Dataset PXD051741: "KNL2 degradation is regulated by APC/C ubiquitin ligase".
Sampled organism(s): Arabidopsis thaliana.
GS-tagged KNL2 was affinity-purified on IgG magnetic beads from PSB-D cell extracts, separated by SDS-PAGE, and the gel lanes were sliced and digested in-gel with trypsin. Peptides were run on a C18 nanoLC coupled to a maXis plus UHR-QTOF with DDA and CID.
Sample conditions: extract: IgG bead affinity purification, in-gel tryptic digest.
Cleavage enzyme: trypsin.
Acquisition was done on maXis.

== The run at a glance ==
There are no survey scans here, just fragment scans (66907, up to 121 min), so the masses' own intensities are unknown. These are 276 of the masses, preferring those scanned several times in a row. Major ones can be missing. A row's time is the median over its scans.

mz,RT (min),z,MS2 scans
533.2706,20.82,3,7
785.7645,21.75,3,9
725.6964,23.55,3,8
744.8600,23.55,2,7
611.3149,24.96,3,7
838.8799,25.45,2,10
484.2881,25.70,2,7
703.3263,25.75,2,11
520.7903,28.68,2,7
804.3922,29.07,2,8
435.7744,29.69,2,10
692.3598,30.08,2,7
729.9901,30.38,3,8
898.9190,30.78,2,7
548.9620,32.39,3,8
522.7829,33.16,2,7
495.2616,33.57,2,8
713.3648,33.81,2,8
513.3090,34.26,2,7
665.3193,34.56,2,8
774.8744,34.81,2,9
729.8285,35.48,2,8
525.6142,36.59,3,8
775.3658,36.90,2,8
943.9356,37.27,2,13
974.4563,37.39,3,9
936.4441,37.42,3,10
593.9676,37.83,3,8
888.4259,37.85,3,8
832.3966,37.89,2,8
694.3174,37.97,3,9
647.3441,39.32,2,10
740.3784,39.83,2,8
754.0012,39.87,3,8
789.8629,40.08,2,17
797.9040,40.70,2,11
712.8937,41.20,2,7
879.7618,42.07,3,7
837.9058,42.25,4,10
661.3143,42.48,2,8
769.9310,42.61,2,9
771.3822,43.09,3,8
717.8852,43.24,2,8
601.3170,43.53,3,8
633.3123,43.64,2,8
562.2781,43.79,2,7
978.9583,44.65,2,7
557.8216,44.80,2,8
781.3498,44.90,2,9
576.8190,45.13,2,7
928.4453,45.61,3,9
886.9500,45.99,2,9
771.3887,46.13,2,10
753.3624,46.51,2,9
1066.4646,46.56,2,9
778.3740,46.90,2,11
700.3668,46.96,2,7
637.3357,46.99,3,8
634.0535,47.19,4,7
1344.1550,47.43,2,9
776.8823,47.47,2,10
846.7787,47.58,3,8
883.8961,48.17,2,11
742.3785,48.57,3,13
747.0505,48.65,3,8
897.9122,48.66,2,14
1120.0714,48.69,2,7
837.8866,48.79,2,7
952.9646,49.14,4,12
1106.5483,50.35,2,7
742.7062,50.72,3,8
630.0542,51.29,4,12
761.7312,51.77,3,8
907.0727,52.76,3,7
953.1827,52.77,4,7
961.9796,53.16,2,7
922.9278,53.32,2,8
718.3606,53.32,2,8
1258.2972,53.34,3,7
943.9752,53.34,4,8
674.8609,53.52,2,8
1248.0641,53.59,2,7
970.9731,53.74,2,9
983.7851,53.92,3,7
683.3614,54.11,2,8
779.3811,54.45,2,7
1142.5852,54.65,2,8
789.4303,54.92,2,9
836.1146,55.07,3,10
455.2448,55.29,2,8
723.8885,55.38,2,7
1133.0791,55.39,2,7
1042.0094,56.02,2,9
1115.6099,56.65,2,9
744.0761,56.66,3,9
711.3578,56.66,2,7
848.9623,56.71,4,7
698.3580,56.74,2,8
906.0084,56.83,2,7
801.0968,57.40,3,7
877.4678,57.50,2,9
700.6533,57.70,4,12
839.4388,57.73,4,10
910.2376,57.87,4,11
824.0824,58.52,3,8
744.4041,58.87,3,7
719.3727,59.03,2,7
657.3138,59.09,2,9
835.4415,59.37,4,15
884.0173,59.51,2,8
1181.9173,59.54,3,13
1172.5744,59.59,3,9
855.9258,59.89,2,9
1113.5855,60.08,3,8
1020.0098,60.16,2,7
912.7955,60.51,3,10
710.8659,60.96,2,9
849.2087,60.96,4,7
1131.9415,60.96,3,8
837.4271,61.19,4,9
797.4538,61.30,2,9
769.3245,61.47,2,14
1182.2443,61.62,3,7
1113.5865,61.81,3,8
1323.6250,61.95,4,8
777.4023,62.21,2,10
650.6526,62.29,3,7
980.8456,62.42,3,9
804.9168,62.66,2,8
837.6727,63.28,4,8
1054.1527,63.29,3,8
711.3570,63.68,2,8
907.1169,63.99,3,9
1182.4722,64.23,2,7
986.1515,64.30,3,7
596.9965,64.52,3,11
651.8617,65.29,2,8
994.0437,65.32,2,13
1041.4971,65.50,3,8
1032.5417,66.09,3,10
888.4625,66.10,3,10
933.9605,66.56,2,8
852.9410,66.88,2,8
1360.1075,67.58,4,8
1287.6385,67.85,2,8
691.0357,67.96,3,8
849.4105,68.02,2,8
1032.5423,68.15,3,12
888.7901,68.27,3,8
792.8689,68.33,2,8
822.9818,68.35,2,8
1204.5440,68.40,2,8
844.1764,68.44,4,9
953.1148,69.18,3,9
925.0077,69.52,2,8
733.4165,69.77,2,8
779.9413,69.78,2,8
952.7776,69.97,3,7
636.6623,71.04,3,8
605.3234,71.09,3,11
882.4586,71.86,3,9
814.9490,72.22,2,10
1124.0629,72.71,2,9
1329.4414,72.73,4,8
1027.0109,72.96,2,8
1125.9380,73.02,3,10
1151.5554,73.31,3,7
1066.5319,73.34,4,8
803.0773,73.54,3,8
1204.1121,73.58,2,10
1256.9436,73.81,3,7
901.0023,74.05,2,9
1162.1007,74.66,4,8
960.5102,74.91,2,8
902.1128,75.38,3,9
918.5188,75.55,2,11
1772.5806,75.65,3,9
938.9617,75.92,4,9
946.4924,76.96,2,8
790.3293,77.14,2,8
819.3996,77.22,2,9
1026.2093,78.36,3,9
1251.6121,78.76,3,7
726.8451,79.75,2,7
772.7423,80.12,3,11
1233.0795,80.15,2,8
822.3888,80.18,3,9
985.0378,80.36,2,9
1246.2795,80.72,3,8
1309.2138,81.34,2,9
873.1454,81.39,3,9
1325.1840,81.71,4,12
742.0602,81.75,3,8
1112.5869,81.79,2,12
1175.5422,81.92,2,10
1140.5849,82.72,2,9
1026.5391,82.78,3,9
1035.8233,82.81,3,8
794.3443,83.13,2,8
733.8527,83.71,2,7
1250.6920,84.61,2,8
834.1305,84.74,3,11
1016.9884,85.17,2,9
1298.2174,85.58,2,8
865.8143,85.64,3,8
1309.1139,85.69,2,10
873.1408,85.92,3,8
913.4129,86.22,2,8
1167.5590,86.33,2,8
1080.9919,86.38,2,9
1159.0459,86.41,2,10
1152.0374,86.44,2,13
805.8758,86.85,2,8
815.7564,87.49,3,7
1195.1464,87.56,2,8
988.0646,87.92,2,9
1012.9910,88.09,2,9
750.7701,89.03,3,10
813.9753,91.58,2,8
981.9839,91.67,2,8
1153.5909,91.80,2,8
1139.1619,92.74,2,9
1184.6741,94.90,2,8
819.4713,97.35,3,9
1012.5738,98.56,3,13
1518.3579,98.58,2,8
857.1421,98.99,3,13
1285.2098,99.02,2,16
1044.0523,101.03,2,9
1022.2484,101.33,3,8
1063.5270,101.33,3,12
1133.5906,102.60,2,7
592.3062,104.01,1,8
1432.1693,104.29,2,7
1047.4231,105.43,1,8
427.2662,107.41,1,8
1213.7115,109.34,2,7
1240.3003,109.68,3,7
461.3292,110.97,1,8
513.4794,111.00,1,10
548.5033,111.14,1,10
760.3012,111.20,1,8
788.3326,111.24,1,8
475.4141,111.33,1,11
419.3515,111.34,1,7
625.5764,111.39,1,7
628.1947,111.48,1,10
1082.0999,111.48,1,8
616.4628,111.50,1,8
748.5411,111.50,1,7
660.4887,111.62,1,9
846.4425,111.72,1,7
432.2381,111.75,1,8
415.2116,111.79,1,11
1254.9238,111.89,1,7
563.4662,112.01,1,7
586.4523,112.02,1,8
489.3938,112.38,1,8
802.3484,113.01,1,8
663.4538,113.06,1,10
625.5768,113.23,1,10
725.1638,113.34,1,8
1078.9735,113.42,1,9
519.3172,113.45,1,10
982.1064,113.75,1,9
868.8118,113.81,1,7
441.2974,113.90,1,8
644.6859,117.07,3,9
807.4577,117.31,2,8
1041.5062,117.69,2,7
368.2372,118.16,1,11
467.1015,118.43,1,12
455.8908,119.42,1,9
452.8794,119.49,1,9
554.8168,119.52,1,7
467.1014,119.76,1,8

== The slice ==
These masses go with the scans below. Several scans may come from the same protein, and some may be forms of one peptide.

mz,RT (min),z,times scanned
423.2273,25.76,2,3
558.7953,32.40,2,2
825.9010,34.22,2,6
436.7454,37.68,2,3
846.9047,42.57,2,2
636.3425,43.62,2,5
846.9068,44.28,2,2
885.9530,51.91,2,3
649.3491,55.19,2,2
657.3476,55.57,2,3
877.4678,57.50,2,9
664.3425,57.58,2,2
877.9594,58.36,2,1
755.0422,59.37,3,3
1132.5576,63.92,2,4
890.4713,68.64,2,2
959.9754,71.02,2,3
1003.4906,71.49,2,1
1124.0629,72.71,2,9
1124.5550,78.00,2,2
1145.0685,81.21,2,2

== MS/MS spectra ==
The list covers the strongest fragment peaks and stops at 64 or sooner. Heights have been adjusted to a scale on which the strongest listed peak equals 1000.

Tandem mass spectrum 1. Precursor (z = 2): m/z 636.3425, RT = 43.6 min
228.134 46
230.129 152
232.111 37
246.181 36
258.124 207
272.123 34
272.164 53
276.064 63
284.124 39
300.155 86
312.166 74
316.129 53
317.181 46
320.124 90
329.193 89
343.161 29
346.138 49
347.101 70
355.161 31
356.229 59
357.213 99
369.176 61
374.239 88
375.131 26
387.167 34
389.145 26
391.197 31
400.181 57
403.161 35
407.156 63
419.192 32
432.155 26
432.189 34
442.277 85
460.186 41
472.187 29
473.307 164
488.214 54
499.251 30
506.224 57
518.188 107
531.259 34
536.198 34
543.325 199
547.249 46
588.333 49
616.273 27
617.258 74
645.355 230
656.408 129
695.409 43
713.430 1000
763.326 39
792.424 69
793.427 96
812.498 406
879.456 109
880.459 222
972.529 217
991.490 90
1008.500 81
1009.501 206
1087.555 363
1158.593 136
Peptide candidates:
* LADC[+57.0215]VGLTLGPR - very high, 99%
Peak annotations: internal DC[+57.0215] (276.064); b3 (300.155); y3-NH3 (312.166); y3 (329.193); internal ADC[+57.0215] (347.101); internal DC[+57.0215]V (375.131); internal DC[+57.0215]VG (432.155); a4 (432.189); y4 (442.277); b4 (460.186); y5 (543.325); b6 (616.273); y6 (656.408); y7 (713.430); y8 (812.498); y9 (972.529); y10 (1087.555); y11 (1158.593)

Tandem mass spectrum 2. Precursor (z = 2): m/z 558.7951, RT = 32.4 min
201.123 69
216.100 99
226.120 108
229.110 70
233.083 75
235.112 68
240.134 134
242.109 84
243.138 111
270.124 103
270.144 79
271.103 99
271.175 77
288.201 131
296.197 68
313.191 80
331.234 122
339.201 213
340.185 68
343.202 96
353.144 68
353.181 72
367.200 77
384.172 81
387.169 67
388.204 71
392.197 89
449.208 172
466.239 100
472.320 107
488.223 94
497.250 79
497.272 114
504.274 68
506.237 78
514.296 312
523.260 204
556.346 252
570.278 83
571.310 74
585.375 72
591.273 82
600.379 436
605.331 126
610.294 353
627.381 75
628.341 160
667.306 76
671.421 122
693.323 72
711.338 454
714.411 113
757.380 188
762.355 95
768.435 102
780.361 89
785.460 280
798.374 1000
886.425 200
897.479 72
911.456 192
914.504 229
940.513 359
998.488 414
Peptide candidates:
* AMENAGAALIR - very high, 99%
Peak annotations: y2-NH3 (271.175); y2 (288.201); y4 (472.320); y6 (600.379); y7 (671.421); y8-NH3 (768.435); y8 (785.460); y9-NH3 (897.479); y9 (914.504)

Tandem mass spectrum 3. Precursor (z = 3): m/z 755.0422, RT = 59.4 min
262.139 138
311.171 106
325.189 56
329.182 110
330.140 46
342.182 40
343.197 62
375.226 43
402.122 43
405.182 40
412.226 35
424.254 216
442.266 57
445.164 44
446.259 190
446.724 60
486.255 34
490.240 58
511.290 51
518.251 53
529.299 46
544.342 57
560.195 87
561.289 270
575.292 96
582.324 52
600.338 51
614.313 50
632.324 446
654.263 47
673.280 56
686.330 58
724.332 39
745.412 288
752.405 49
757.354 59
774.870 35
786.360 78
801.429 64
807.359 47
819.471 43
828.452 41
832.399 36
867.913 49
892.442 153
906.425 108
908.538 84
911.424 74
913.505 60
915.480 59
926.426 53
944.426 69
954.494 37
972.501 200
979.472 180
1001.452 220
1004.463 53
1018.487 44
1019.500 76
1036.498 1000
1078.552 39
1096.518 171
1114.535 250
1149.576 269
Peptide candidates:
* AVASISAGNDDLIGSM[+15.9949]IADAIDK - very high, 99%
Peak annotations: y2 (262.139); b4-H2O (311.171); b4 (329.182); internal SAGN (330.140); y3 (375.226); internal GNDD (402.122); internal IGSM[+15.9949] (405.182); b5-H2O (424.254); b5 (442.266); y4 (446.259); y8++ (446.724); y9++ (490.240); b6-H2O (511.290); b6 (529.299); y5 (561.289); y11++ (575.292); b7-H2O (582.324); b7 (600.338); y6-H2O (614.313); y6 (632.324); y7 (745.412); y16++ (832.399); y17++ (867.913); y8 (892.442); y18++ (911.424); y9-CH4SO (915.480); y10-CH4SO (972.501); y9 (979.472); b11 (1001.452); y10-H2O (1018.487); y10 (1036.498); b12-H2O (1096.518); b12 (1114.535); y11 (1149.576)

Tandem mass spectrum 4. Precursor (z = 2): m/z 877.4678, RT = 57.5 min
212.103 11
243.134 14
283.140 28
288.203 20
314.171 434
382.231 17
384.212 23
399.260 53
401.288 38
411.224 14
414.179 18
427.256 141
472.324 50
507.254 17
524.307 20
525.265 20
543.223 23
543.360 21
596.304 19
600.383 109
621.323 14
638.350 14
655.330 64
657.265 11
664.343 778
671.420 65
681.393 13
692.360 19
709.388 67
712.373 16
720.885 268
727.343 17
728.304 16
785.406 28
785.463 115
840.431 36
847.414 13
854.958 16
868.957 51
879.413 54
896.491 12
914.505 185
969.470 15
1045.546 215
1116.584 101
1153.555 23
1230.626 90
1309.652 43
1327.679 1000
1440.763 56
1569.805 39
Compared with scan 2, the neutral mass is about 637.35 Da heavier. Shared peaks include that scan's y2, y4, y6, y7, y8 and y9.
Peptide candidates:
* AIELPNAMENAGAALIR - very high, 99%
Peak annotations: internal PN (212.103); internal IE (243.134); internal PNA (283.140); y2 (288.203); b3 (314.171); a4 (399.260); y3 (401.288); internal PNAM (414.179); b4 (427.256); y4 (472.324); b5 (524.307); internal PNAME (543.223); y5 (543.360); y6 (600.383); b6-NH3 (621.323); b6 (638.350); internal PNAMEN (657.265); y13++ (664.343); y7 (671.420); a7 (681.393); b7-NH3 (692.360); b7 (709.388); y14-NH3++ (712.373); y14++ (720.885); y15++ (785.406); y8 (785.463); b8 (840.431); precursor-NH3++ (868.957); y9-H2O (896.491); y9 (914.505); b9 (969.470); y10 (1045.546); y11 (1116.584); y12 (1230.626); y13 (1327.679); y14 (1440.763); y15 (1569.805)

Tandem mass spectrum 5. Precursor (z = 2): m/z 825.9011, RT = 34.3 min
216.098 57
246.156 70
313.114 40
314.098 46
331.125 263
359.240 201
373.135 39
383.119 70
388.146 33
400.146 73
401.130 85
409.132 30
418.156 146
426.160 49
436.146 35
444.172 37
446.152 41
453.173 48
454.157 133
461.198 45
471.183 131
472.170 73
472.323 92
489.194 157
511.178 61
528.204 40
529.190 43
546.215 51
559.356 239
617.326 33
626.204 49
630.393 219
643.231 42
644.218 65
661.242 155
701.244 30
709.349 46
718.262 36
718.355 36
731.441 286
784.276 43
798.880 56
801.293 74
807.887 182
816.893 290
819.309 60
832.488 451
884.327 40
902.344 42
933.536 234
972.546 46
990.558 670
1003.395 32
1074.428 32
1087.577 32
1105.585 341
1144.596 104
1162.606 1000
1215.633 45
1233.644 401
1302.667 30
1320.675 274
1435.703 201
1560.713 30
Peptide candidates:
* TNDSAGDGTTTASILAR - very high, 98%
Peak annotations: b2 (216.098); y2 (246.156); b3-H2O (313.114); b3-NH3 (314.098); b3 (331.125); y3 (359.240); internal NDSA (388.146); b4-H2O (400.146); b4-NH3 (401.130); b4 (418.156); a5 (461.198); b5-H2O (471.183); b5-NH3 (472.170); y4 (472.323); b5 (489.194); b6-H2O (528.204); b6-NH3 (529.190); b6 (546.215); y5 (559.356); y13++ (617.326); y6 (630.393); b7-H2O (643.231); b7-NH3 (644.218); b7 (661.242); y15-H2O++ (709.349); b8 (718.262); y15++ (718.355); y7 (731.441); b9-H2O (801.293); precursor-H2O++ (816.893); b9 (819.309); y8 (832.488); b10-H2O (902.344); y9 (933.536); y10-H2O (972.546); y10 (990.558); b11-H2O (1003.395); b12-H2O (1074.428); y11-H2O (1087.577); y11 (1105.585); y12-H2O (1144.596); y12 (1162.606); y13-H2O (1215.633); y13 (1233.644); y14-H2O (1302.667); y14 (1320.675); y15 (1435.703)

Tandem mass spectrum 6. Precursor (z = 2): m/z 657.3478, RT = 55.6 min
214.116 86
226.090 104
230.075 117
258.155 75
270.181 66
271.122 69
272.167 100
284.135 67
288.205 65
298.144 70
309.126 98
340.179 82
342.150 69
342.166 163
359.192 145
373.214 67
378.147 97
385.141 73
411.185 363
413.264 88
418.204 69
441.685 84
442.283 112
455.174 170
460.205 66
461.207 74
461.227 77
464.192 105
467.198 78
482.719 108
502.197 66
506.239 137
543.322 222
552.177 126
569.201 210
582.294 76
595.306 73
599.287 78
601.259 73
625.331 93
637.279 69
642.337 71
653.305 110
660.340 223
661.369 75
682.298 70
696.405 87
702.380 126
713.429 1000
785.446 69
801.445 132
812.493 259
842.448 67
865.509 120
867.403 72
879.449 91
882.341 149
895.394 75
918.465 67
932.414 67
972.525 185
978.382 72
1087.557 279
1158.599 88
Compared with scan 1, this peptide measures about 42.01 Da heavier. The peaks in common include that scan's y4, y5, y7, y8, y9, y10 and y11. Moved by the same mass: scan 1's b3 to 342.166, b4 to 502.197.
Peptide candidates:
* [+42.0106]-LADC[+57.0215]VGLTLGPR - high, 90%
Peak annotations: internal VGL (270.181); y2 (272.167); b3 (342.166); y4 (442.283); b4 (502.197); y5 (543.322); b5 (601.259); y7-NH3 (696.405); y7 (713.429); y8 (812.493); y9 (972.525); y10 (1087.557); y11 (1158.599)

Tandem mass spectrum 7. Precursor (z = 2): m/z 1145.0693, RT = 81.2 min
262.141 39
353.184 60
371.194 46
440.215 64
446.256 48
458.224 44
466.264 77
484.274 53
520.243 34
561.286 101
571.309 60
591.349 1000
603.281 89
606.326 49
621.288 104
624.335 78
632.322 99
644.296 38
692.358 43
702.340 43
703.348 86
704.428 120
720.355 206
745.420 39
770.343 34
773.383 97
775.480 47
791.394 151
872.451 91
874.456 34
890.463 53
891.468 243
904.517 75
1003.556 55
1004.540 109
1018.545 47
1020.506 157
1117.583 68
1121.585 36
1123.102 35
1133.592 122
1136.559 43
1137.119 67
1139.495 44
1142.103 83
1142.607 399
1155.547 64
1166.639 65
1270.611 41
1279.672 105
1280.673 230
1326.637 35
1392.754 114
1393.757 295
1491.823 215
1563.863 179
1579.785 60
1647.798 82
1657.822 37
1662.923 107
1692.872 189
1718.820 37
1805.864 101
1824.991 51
Relative to scan 3, this peptide measures about 26.02 Da heavier. Shared peaks include scan 3's y2, y4, y5, y6 and y7.
Peptide candidates:
* [+42.0106]-AVASISAGNDDLIGSMIADAIDK - high, 85%
Peak annotations: y2 (262.141); b4-H2O (353.184); b4 (371.194); y4 (446.256); b5-H2O (466.264); b5 (484.274); y5 (561.286); b6 (571.309); b7-H2O (624.335); y6 (632.322); y7 (745.420); y10 (1020.506); y11 (1133.592); precursor-NH3++ (1136.559); b14 (1326.637); y16 (1647.798); b17 (1657.822); y17 (1718.820); y18 (1805.864)

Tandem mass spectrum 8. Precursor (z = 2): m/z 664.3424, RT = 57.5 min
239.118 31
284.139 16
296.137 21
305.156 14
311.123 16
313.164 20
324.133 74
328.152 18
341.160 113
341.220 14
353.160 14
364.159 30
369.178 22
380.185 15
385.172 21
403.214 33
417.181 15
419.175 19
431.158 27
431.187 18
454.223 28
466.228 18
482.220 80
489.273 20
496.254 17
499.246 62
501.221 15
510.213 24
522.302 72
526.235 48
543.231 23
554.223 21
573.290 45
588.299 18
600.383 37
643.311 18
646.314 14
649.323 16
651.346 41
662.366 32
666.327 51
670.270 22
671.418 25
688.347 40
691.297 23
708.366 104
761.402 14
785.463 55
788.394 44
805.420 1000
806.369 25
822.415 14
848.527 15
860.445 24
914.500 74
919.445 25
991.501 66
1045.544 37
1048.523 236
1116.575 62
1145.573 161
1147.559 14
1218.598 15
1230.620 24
Against scan 2, the neutral mass is about 211.09 Da heavier. Shared peaks include that scan's y6, y7, y8 and y9.
Peptide candidates:
* PNAMENAGAALIR - high, 90%
Peak annotations: b5 (543.231); y6 (600.383); y7 (671.418); y8 (785.463); y9 (914.500); y10 (1045.544); y11 (1116.575); y12 (1230.620)

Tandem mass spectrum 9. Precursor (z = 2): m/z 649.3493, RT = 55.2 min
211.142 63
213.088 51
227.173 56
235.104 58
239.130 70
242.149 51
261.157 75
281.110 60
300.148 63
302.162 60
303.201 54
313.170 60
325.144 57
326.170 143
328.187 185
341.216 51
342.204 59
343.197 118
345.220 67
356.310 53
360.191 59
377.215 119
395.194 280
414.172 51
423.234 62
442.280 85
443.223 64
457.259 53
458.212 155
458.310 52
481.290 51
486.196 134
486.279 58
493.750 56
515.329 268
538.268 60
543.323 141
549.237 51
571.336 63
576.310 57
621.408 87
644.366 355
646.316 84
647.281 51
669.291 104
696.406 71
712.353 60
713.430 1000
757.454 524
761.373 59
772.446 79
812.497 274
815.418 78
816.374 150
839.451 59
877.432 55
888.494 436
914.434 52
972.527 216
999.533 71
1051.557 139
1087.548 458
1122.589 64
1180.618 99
Relative to scan 1, this peptide measures about 26.01 Da heavier. Recurring here: scan 1's y4, y5, y7, y8, y9 and y10. Shifted by that mass: that scan's b3 to 326.170, b4 to 486.196.
Peptide candidates:
* [+26.0157]-LADC[+57.0215]VGLTLGPR - high, 85%
Peak annotations: b2 (211.142); b3 (326.170); y4 (442.280); b4 (486.196); y5 (543.323); y7-NH3 (696.406); y7 (713.430); y8 (812.497); y9 (972.527); y10 (1087.548)

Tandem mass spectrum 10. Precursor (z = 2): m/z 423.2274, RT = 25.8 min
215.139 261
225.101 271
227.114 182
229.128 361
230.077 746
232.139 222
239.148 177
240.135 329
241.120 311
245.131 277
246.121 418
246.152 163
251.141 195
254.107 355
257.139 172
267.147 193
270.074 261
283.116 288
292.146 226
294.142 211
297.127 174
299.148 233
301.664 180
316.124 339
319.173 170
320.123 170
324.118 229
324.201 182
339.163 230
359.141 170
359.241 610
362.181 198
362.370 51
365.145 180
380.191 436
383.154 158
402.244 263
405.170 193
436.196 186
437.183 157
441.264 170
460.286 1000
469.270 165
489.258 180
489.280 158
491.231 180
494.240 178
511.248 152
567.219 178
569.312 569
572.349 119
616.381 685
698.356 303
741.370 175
Peptide candidates:
* NDGVTIAR - high, 95%
Peak annotations: y2-NH3 (229.128); b2 (230.077); y2 (246.152); b3-NH3 (270.074); y3 (359.241); y4 (460.286); y6 (616.381)

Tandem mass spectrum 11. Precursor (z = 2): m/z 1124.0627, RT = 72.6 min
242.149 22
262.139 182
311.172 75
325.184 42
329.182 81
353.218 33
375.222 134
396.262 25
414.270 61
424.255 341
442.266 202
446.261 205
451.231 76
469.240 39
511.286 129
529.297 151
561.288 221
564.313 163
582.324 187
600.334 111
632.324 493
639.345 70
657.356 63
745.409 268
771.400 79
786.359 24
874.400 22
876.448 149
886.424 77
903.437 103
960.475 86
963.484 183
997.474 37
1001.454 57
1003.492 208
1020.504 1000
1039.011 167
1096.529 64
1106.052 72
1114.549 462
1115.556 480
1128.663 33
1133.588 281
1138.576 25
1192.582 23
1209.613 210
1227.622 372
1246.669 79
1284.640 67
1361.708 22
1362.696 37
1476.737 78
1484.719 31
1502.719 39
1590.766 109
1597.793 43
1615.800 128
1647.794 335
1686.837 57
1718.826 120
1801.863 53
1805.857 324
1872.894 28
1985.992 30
Relative to scan 3, the neutral mass is about 15.99 Da lighter. Recurring here: scan 3's b11, b12, y2, y3, y4, y5, y6 and y7. Moved by the same mass, divided by the ion's charge: that scan's y8 to 876.448, y9 to 963.484, y10 to 1020.504, y11 to 1133.588, y18++ to 903.437.
Peptide candidates:
* AVASISAGNDDLIGSMIADAIDK - very high, 99%
Peak annotations: b3 (242.149); y2 (262.139); b4-H2O (311.172); b4 (329.182); y3 (375.222); a5 (414.270); b5-H2O (424.255); b5 (442.266); y4 (446.261); b6-H2O (511.286); b6 (529.297); y5 (561.288); b7-H2O (582.324); b7 (600.334); y6 (632.324); b8-H2O (639.345); b8 (657.356); y7 (745.409); b9 (771.400); y8 (876.448); b10 (886.424); y18++ (903.437); y9 (963.484); b11 (1001.454); y20++ (1003.492); y10 (1020.504); y21++ (1039.011); b12-H2O (1096.529); b12 (1114.549); precursor-NH3++ (1115.556); y11 (1133.588); b13-H2O (1209.613); b13 (1227.622); y12 (1246.669); b14 (1284.640); y13 (1361.708); y14 (1476.737); b16-H2O (1484.719); b16 (1502.719); y15 (1590.766); b17-H2O (1597.793); b17 (1615.800); y16 (1647.794); b18 (1686.837); y17 (1718.826); b19 (1801.863); y18 (1805.857); b20 (1872.894); b21 (1985.992)

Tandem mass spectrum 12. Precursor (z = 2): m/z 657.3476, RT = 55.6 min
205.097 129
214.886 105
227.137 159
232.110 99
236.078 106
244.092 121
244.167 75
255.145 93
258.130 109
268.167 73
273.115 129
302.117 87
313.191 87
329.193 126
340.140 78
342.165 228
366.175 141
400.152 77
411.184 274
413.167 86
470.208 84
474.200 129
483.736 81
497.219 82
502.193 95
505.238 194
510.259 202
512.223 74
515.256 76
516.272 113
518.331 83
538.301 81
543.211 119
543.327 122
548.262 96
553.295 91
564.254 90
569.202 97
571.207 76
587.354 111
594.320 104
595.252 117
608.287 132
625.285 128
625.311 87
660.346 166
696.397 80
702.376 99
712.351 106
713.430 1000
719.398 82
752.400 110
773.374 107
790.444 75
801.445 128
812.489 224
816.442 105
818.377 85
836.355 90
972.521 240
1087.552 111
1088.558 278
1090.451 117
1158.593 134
Same precursor as scan 6 and at about the same time. The peaks in common include scan 6's b3, b4, y5, y7, y8, y9, y10 and y11.
Peptide candidates:
* [+42.0106]-LADC[+57.0215]VGLTLGPR - high, 90%
Peak annotations: b2 (227.137); y2-NH3 (255.145); y3 (329.193); b3 (342.165); a4 (474.200); b4 (502.193); y5 (543.327); y7-NH3 (696.397); y7 (713.430); y8 (812.489); y9 (972.521); y10 (1087.552); y11 (1158.593)

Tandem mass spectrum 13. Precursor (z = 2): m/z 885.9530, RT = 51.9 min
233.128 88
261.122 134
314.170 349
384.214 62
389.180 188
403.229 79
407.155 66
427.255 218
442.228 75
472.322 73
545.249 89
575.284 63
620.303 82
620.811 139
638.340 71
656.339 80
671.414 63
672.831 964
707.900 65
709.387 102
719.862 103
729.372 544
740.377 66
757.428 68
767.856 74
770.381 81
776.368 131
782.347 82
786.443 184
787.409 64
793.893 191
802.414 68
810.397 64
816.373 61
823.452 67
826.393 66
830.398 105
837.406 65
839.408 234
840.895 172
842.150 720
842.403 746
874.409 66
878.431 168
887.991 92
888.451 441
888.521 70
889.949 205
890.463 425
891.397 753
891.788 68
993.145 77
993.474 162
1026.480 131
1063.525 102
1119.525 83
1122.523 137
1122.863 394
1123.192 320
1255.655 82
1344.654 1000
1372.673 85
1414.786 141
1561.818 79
Compared with scan 4, this peptide measures about 16.97 Da heavier. Recurring here: that scan's b3, b4, b6, b7, y4 and y7. Moved by the same mass, divided by the ion's charge: scan 4's y13 to 1344.654, y13++ to 672.831, y14++ to 729.372, y15++ to 793.893.
Peptide candidates:
* AIELPNAM[+15.9949]EN[+0.9840]AGAALIR - very high, 98%
Peak annotations: b3 (314.170); b4 (427.255); y4 (472.322); b6 (638.340); y7 (671.414); y13++ (672.831); b7 (709.387); y14++ (729.372); y8 (786.443); y15++ (793.893); y13 (1344.654)

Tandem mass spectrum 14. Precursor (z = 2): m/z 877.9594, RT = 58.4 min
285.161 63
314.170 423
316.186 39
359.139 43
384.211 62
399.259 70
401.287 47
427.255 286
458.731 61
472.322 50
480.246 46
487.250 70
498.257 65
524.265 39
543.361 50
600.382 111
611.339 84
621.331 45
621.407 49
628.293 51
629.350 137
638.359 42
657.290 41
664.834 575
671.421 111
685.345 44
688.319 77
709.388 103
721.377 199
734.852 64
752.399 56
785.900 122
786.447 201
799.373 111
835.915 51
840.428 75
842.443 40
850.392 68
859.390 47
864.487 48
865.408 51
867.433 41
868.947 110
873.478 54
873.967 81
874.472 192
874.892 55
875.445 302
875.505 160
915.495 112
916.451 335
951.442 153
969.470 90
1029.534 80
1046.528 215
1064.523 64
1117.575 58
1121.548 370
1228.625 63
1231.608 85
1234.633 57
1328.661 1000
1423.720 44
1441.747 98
Against scan 4, this peptide measures about 0.98 Da heavier. Shared peaks include that scan's b7, b8, b9, y3, y4, y5, y6 and y7. Moved by the same mass: that scan's y8 to 786.447, y9 to 915.495, y10 to 1046.528, y11 to 1117.575, y12 to 1231.608.
Peptide candidates:
* AIELPNAMEN[+0.9840]AGAALIR - very high, 99%
Peak annotations: b3 (314.170); a4 (399.259); y3 (401.287); b4 (427.255); y4 (472.322); y5 (543.361); y6 (600.382); y13++ (664.834); y7 (671.421); b7 (709.388); y14++ (721.377); y15++ (785.900); y8 (786.447); b8 (840.428); y16++ (842.443); precursor-H2O++ (868.947); y9 (915.495); b9 (969.470); y10 (1046.528); y11 (1117.575); y12 (1231.608); y13 (1328.661); y14 (1441.747)

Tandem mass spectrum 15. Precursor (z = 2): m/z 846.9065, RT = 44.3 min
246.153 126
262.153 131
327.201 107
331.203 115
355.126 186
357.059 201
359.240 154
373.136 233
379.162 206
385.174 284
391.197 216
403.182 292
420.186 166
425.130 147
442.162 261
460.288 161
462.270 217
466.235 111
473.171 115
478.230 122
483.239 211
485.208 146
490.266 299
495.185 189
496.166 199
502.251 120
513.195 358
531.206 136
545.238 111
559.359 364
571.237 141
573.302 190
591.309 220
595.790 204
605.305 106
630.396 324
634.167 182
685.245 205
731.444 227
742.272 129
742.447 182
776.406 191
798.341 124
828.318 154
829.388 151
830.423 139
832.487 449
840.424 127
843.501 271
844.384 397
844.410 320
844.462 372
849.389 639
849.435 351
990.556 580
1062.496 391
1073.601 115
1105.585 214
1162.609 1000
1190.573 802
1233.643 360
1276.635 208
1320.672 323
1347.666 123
Compared with scan 5, the neutral mass is about 42.01 Da heavier. Recurring here: scan 5's y6, y7, y8, y10, y11, y12, y13 and y14. Shifted by that mass: that scan's b3 to 373.136, b5 to 531.206.
Peptide candidates:
* [+42.0106]-TNDSAGDGTTTASILAR - moderate, 80%
Peak annotations: y2 (246.153); b3-H2O (355.126); y3 (359.240); b3 (373.136); b4-H2O (442.162); b5-H2O (513.195); b5 (531.206); y5 (559.359); y12-NH3++ (573.302); y6 (630.396); b7-H2O (685.245); y7 (731.444); b8-H2O (742.272); y8 (832.487); y10 (990.556); y11 (1105.585); y12 (1162.609); y13 (1233.643); y14 (1320.672)

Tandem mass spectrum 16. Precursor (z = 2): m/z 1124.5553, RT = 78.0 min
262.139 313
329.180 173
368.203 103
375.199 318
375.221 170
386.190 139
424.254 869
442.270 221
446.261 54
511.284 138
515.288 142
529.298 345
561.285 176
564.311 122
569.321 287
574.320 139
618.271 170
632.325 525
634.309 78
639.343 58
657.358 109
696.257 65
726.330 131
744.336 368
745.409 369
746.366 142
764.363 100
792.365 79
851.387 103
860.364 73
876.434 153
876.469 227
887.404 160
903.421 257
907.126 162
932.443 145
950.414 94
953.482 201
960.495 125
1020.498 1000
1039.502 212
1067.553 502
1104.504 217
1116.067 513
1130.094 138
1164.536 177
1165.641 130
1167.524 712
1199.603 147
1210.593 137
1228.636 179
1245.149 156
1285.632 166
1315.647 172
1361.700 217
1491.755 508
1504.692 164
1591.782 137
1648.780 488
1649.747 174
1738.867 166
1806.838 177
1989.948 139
Against scan 11, this peptide measures about 0.99 Da heavier. Recurring here: that scan's y3, y4, y5, y6, y7, y8, y10 and y13. Shifted by that mass: that scan's b10 to 887.404, b14 to 1285.632, y15 to 1591.782, y16 to 1648.780, y18 to 1806.838.
Peptide candidates:
* AVASISAGN[+0.9840]DDLIGSMIADAIDK - high, 95%
Peak annotations: y2 (262.139); b4 (329.180); y3 (375.221); b5-H2O (424.254); b5 (442.270); y4 (446.261); b6-H2O (511.284); b6 (529.298); y5 (561.285); y6 (632.325); b8-H2O (639.343); b8 (657.358); y7 (745.409); y17-H2O++ (851.387); y8 (876.434); b10 (887.404); y10 (1020.498); y21++ (1039.502); b13-H2O (1210.593); b14 (1285.632); y13 (1361.700); y15 (1591.782); y16 (1648.780); y18 (1806.838); y20-NH3 (1989.948)

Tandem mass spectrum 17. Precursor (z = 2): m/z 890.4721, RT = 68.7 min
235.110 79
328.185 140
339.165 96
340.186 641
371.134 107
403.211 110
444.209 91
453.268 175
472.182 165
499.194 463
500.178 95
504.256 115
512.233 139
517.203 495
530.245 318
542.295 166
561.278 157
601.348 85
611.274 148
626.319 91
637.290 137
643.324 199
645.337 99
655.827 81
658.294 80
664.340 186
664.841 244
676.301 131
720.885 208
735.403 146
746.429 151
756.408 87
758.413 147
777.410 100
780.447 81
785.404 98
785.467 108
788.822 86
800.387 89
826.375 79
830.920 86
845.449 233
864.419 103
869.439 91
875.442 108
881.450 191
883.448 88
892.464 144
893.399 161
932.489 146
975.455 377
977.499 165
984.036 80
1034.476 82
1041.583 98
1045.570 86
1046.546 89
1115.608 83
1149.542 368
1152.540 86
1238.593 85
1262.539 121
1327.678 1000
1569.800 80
Peptide candidates:
* [+26.0157]-AIELPNAMENAGAALIR - low, 40%
Peak annotations: b3 (340.186); b4 (453.268); y13-NH3++ (655.827); y13++ (664.340); y13++ 13C (664.841); y14++ (720.885); b7 (735.403); y15++ (785.404); y8 (785.467); y13 (1327.678); y15 (1569.800)

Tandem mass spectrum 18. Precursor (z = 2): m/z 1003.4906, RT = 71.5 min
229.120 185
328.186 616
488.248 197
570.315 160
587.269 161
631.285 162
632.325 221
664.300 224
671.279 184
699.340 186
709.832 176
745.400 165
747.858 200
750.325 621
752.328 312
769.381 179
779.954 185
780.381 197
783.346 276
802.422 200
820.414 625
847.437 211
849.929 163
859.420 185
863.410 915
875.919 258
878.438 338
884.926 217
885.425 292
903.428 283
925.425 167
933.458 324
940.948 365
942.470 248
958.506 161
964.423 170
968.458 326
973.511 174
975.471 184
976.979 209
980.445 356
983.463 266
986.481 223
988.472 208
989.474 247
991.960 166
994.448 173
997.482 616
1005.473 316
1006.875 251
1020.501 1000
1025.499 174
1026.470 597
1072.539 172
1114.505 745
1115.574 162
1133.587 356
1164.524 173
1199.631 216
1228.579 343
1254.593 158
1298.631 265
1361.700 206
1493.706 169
Against scan 11, this peptide measures about 241.14 Da lighter. Recurring here: that scan's y6, y7, y10, y11, y13 and y18++. Shifted by that mass: that scan's b13 to 986.481 (b10 here).
Peptide candidates:
* SISAGNDDLIGSMIADAIDK - moderate, 70%
Peak annotations: y6 (632.325); y7 (745.400); y8-NH3 (859.420); y18++ (903.428); b10-H2O (968.458); b10 (986.481); y10 (1020.501); b11-H2O (1025.499); b11-NH3 (1026.470); y11-H2O (1115.574); y11 (1133.587); y13 (1361.700)

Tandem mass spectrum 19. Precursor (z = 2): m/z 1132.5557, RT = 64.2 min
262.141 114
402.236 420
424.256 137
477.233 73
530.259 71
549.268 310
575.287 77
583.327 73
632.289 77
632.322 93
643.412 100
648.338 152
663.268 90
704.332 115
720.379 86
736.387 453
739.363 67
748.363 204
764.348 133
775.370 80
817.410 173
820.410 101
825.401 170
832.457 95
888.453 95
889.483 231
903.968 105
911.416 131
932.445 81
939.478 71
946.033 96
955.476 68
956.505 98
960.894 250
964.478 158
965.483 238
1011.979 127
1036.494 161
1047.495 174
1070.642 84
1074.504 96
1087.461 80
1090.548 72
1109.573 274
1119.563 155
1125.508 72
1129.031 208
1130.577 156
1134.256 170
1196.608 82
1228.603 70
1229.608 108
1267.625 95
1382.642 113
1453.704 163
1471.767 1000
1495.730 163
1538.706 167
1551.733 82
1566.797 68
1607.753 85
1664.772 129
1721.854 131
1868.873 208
Compared with scan 3, this peptide measures about 0.99 Da heavier. The peaks in common include scan 3's y2, y6, y10 and y11++.
Peptide candidates:
* AVASISAGN[+0.9840]DDLIGSM[+15.9949]IADAIDK - moderate, 70%
Peak annotations: y2 (262.141); b5-H2O (424.256); y11++ (575.287); y6 (632.322); y20++ (1011.979); y10 (1036.494); y21++ (1047.495); b13 (1228.603); b14-H2O (1267.625); y15 (1607.753); y16 (1664.772)

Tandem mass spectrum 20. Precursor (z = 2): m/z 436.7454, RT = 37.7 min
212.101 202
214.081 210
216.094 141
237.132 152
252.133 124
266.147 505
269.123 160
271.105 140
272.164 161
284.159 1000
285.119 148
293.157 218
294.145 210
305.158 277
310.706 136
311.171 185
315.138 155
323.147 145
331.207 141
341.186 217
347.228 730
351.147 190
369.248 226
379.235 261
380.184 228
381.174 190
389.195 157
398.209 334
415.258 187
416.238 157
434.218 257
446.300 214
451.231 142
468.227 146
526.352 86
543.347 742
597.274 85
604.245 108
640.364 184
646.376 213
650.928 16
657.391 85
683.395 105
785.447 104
Peptide candidates:
* SGANPVSLK - very high, 99%
Peak annotations: b3 (216.094); internal PVS-H2O (266.147); internal PVS (284.159); internal NPV (311.171); y3 (347.228); y4 (446.300); y5 (543.347); y6-NH3 (640.364); y6 (657.391); y8 (785.447)

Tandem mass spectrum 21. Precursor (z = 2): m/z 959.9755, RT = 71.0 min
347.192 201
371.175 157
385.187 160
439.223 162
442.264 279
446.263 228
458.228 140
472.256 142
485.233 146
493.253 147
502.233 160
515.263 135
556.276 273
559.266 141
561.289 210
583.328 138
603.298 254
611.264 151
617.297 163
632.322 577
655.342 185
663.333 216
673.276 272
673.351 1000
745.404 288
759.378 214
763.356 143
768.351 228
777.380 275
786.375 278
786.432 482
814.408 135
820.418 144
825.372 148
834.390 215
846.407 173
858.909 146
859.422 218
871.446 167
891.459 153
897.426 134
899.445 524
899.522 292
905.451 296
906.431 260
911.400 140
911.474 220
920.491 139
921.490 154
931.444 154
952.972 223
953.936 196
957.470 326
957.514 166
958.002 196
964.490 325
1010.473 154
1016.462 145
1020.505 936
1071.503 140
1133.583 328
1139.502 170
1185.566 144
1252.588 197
Compared with scan 11, this peptide measures about 328.17 Da lighter. The peaks in common include that scan's y4, y5, y6, y7, y10 and y11. Moved by the same mass: scan 11's b11 to 673.276 (b7 here), b12 to 786.375 (b8 here), b13 to 899.445 (b9 here).
Peptide candidates:
* ISAGNDDLIGSMIADAIDK - high, 90%
Peak annotations: y4 (446.263); y10-NH3++ (502.233); y5 (561.289); y6 (632.322); b7 (673.276); y7 (745.404); b8-H2O (768.351); b8 (786.375); y8-NH3 (859.422); a9 (871.446); b9 (899.445); y10 (1020.505); y11 (1133.583)

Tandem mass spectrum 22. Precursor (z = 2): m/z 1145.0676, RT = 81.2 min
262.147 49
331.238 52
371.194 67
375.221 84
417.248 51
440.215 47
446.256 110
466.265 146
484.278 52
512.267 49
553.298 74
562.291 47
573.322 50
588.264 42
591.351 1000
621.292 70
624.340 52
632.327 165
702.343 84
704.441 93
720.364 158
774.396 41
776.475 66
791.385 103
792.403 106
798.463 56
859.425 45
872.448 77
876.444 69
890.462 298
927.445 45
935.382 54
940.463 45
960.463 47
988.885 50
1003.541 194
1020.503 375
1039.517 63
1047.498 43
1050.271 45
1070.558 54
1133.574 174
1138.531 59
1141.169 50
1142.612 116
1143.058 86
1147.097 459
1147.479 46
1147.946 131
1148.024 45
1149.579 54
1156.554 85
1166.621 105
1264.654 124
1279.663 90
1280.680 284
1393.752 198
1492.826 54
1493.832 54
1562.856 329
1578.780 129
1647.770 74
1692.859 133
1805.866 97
Peptide candidates:
* [+42.0106]-AVASISAGNDDLIGSMIADAIDK - very low, 30%
Peak annotations: b4 (371.194); y3 (375.221); y4 (446.256); b5-H2O (466.265); b5 (484.278); b6-H2O (553.298); b7-H2O (624.340); y6 (632.327); y8-NH3 (859.425); y8 (876.444); y10 (1020.503); y11 (1133.574); b12-H2O (1138.531); b12 (1156.554); y16 (1647.770); y18 (1805.866)

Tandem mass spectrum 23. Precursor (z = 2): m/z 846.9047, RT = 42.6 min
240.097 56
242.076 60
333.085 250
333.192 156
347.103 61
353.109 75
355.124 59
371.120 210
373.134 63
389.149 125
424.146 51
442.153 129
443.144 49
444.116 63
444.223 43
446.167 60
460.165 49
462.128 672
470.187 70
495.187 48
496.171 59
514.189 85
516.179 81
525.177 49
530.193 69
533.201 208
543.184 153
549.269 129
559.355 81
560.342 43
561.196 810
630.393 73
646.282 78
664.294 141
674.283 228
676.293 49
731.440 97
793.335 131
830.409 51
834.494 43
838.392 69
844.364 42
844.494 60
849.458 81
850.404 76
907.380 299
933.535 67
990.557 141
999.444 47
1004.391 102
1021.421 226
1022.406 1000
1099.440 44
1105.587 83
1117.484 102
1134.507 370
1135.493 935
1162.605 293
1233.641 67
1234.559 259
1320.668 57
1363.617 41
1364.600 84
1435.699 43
Compared with scan 5, this peptide measures about 42.01 Da heavier. Recurring here: that scan's y7, y9, y10, y11, y12, y13, y14 and y15. Moved by the same mass: that scan's b3 to 373.134, b4 to 460.165.
Peptide candidates:
* [+42.0106]-TNDSAGDGTTTASILAR - high, 90%
Peak annotations: b2-H2O (240.097); b3-H2O (355.124); b3 (373.134); b4-H2O (442.153); b4-NH3 (443.144); b4 (460.165); y5 (559.355); y6 (630.393); y7 (731.440); precursor-NH3++ (838.392); y9 (933.535); y10 (990.557); y11 (1105.587); y12 (1162.605); y13 (1233.641); y14 (1320.668); y15 (1435.699)

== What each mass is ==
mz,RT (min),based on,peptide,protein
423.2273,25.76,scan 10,NDGVTIAR,CPN60A1
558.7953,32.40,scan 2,AMENAGAALIR,CPN60A1
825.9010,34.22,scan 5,TNDSAGDGTTTASILAR,CPN60A1
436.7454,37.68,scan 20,SGANPVSLK,CPN60A1
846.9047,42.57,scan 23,[+42.0106]-TNDSAGDGTTTASILAR,CPN60A1
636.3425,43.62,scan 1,LADC[+57.0215]VGLTLGPR,CPN60A1
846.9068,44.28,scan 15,[+42.0106]-TNDSAGDGTTTASILAR (uncertain),"CPN60A1, if the peptide is right"
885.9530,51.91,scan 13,AIELPNAM[+15.9949]EN[+0.9840]AGAALIR,CPN60A1
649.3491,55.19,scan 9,[+26.0157]-LADC[+57.0215]VGLTLGPR,CPN60A1
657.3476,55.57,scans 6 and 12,[+42.0106]-LADC[+57.0215]VGLTLGPR,CPN60A1
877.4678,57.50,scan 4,AIELPNAMENAGAALIR,CPN60A1
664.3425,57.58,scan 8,PNAMENAGAALIR,CPN60A1
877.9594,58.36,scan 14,AIELPNAMEN[+0.9840]AGAALIR,CPN60A1
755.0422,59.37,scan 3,AVASISAGNDDLIGSM[+15.9949]IADAIDK,CPN60A1
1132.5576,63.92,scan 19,AVASISAGN[+0.9840]DDLIGSM[+15.9949]IADAIDK (uncertain),"CPN60A1, if the peptide is right"
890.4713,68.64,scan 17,[+26.0157]-AIELPNAMENAGAALIR (only a guess),"CPN60A1, if the peptide is right"
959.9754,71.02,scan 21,ISAGNDDLIGSMIADAIDK,CPN60A1
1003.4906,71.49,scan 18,SISAGNDDLIGSMIADAIDK (uncertain),"CPN60A1, if the peptide is right"
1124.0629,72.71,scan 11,AVASISAGNDDLIGSMIADAIDK,CPN60A1
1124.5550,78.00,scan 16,AVASISAGN[+0.9840]DDLIGSMIADAIDK,CPN60A1
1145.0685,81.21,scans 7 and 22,[+42.0106]-AVASISAGNDDLIGSMIADAIDK,CPN60A1

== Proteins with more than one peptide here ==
- Scans 1, 2, 3, 4, 5, 6, 7, 8, 9, 10, 11, 12, 13, 14, 16, 20, 21 and 23: 9 peptides of Chaperonin 60 subunit alpha 1, chloroplastic (CPN60A1, P21238). These scans cover residues 68-79, 95-119, 125-141, 153-161 and 190-212 of its 586 residues. Scans 15, 17, 18, 19 and 22 may belong here too.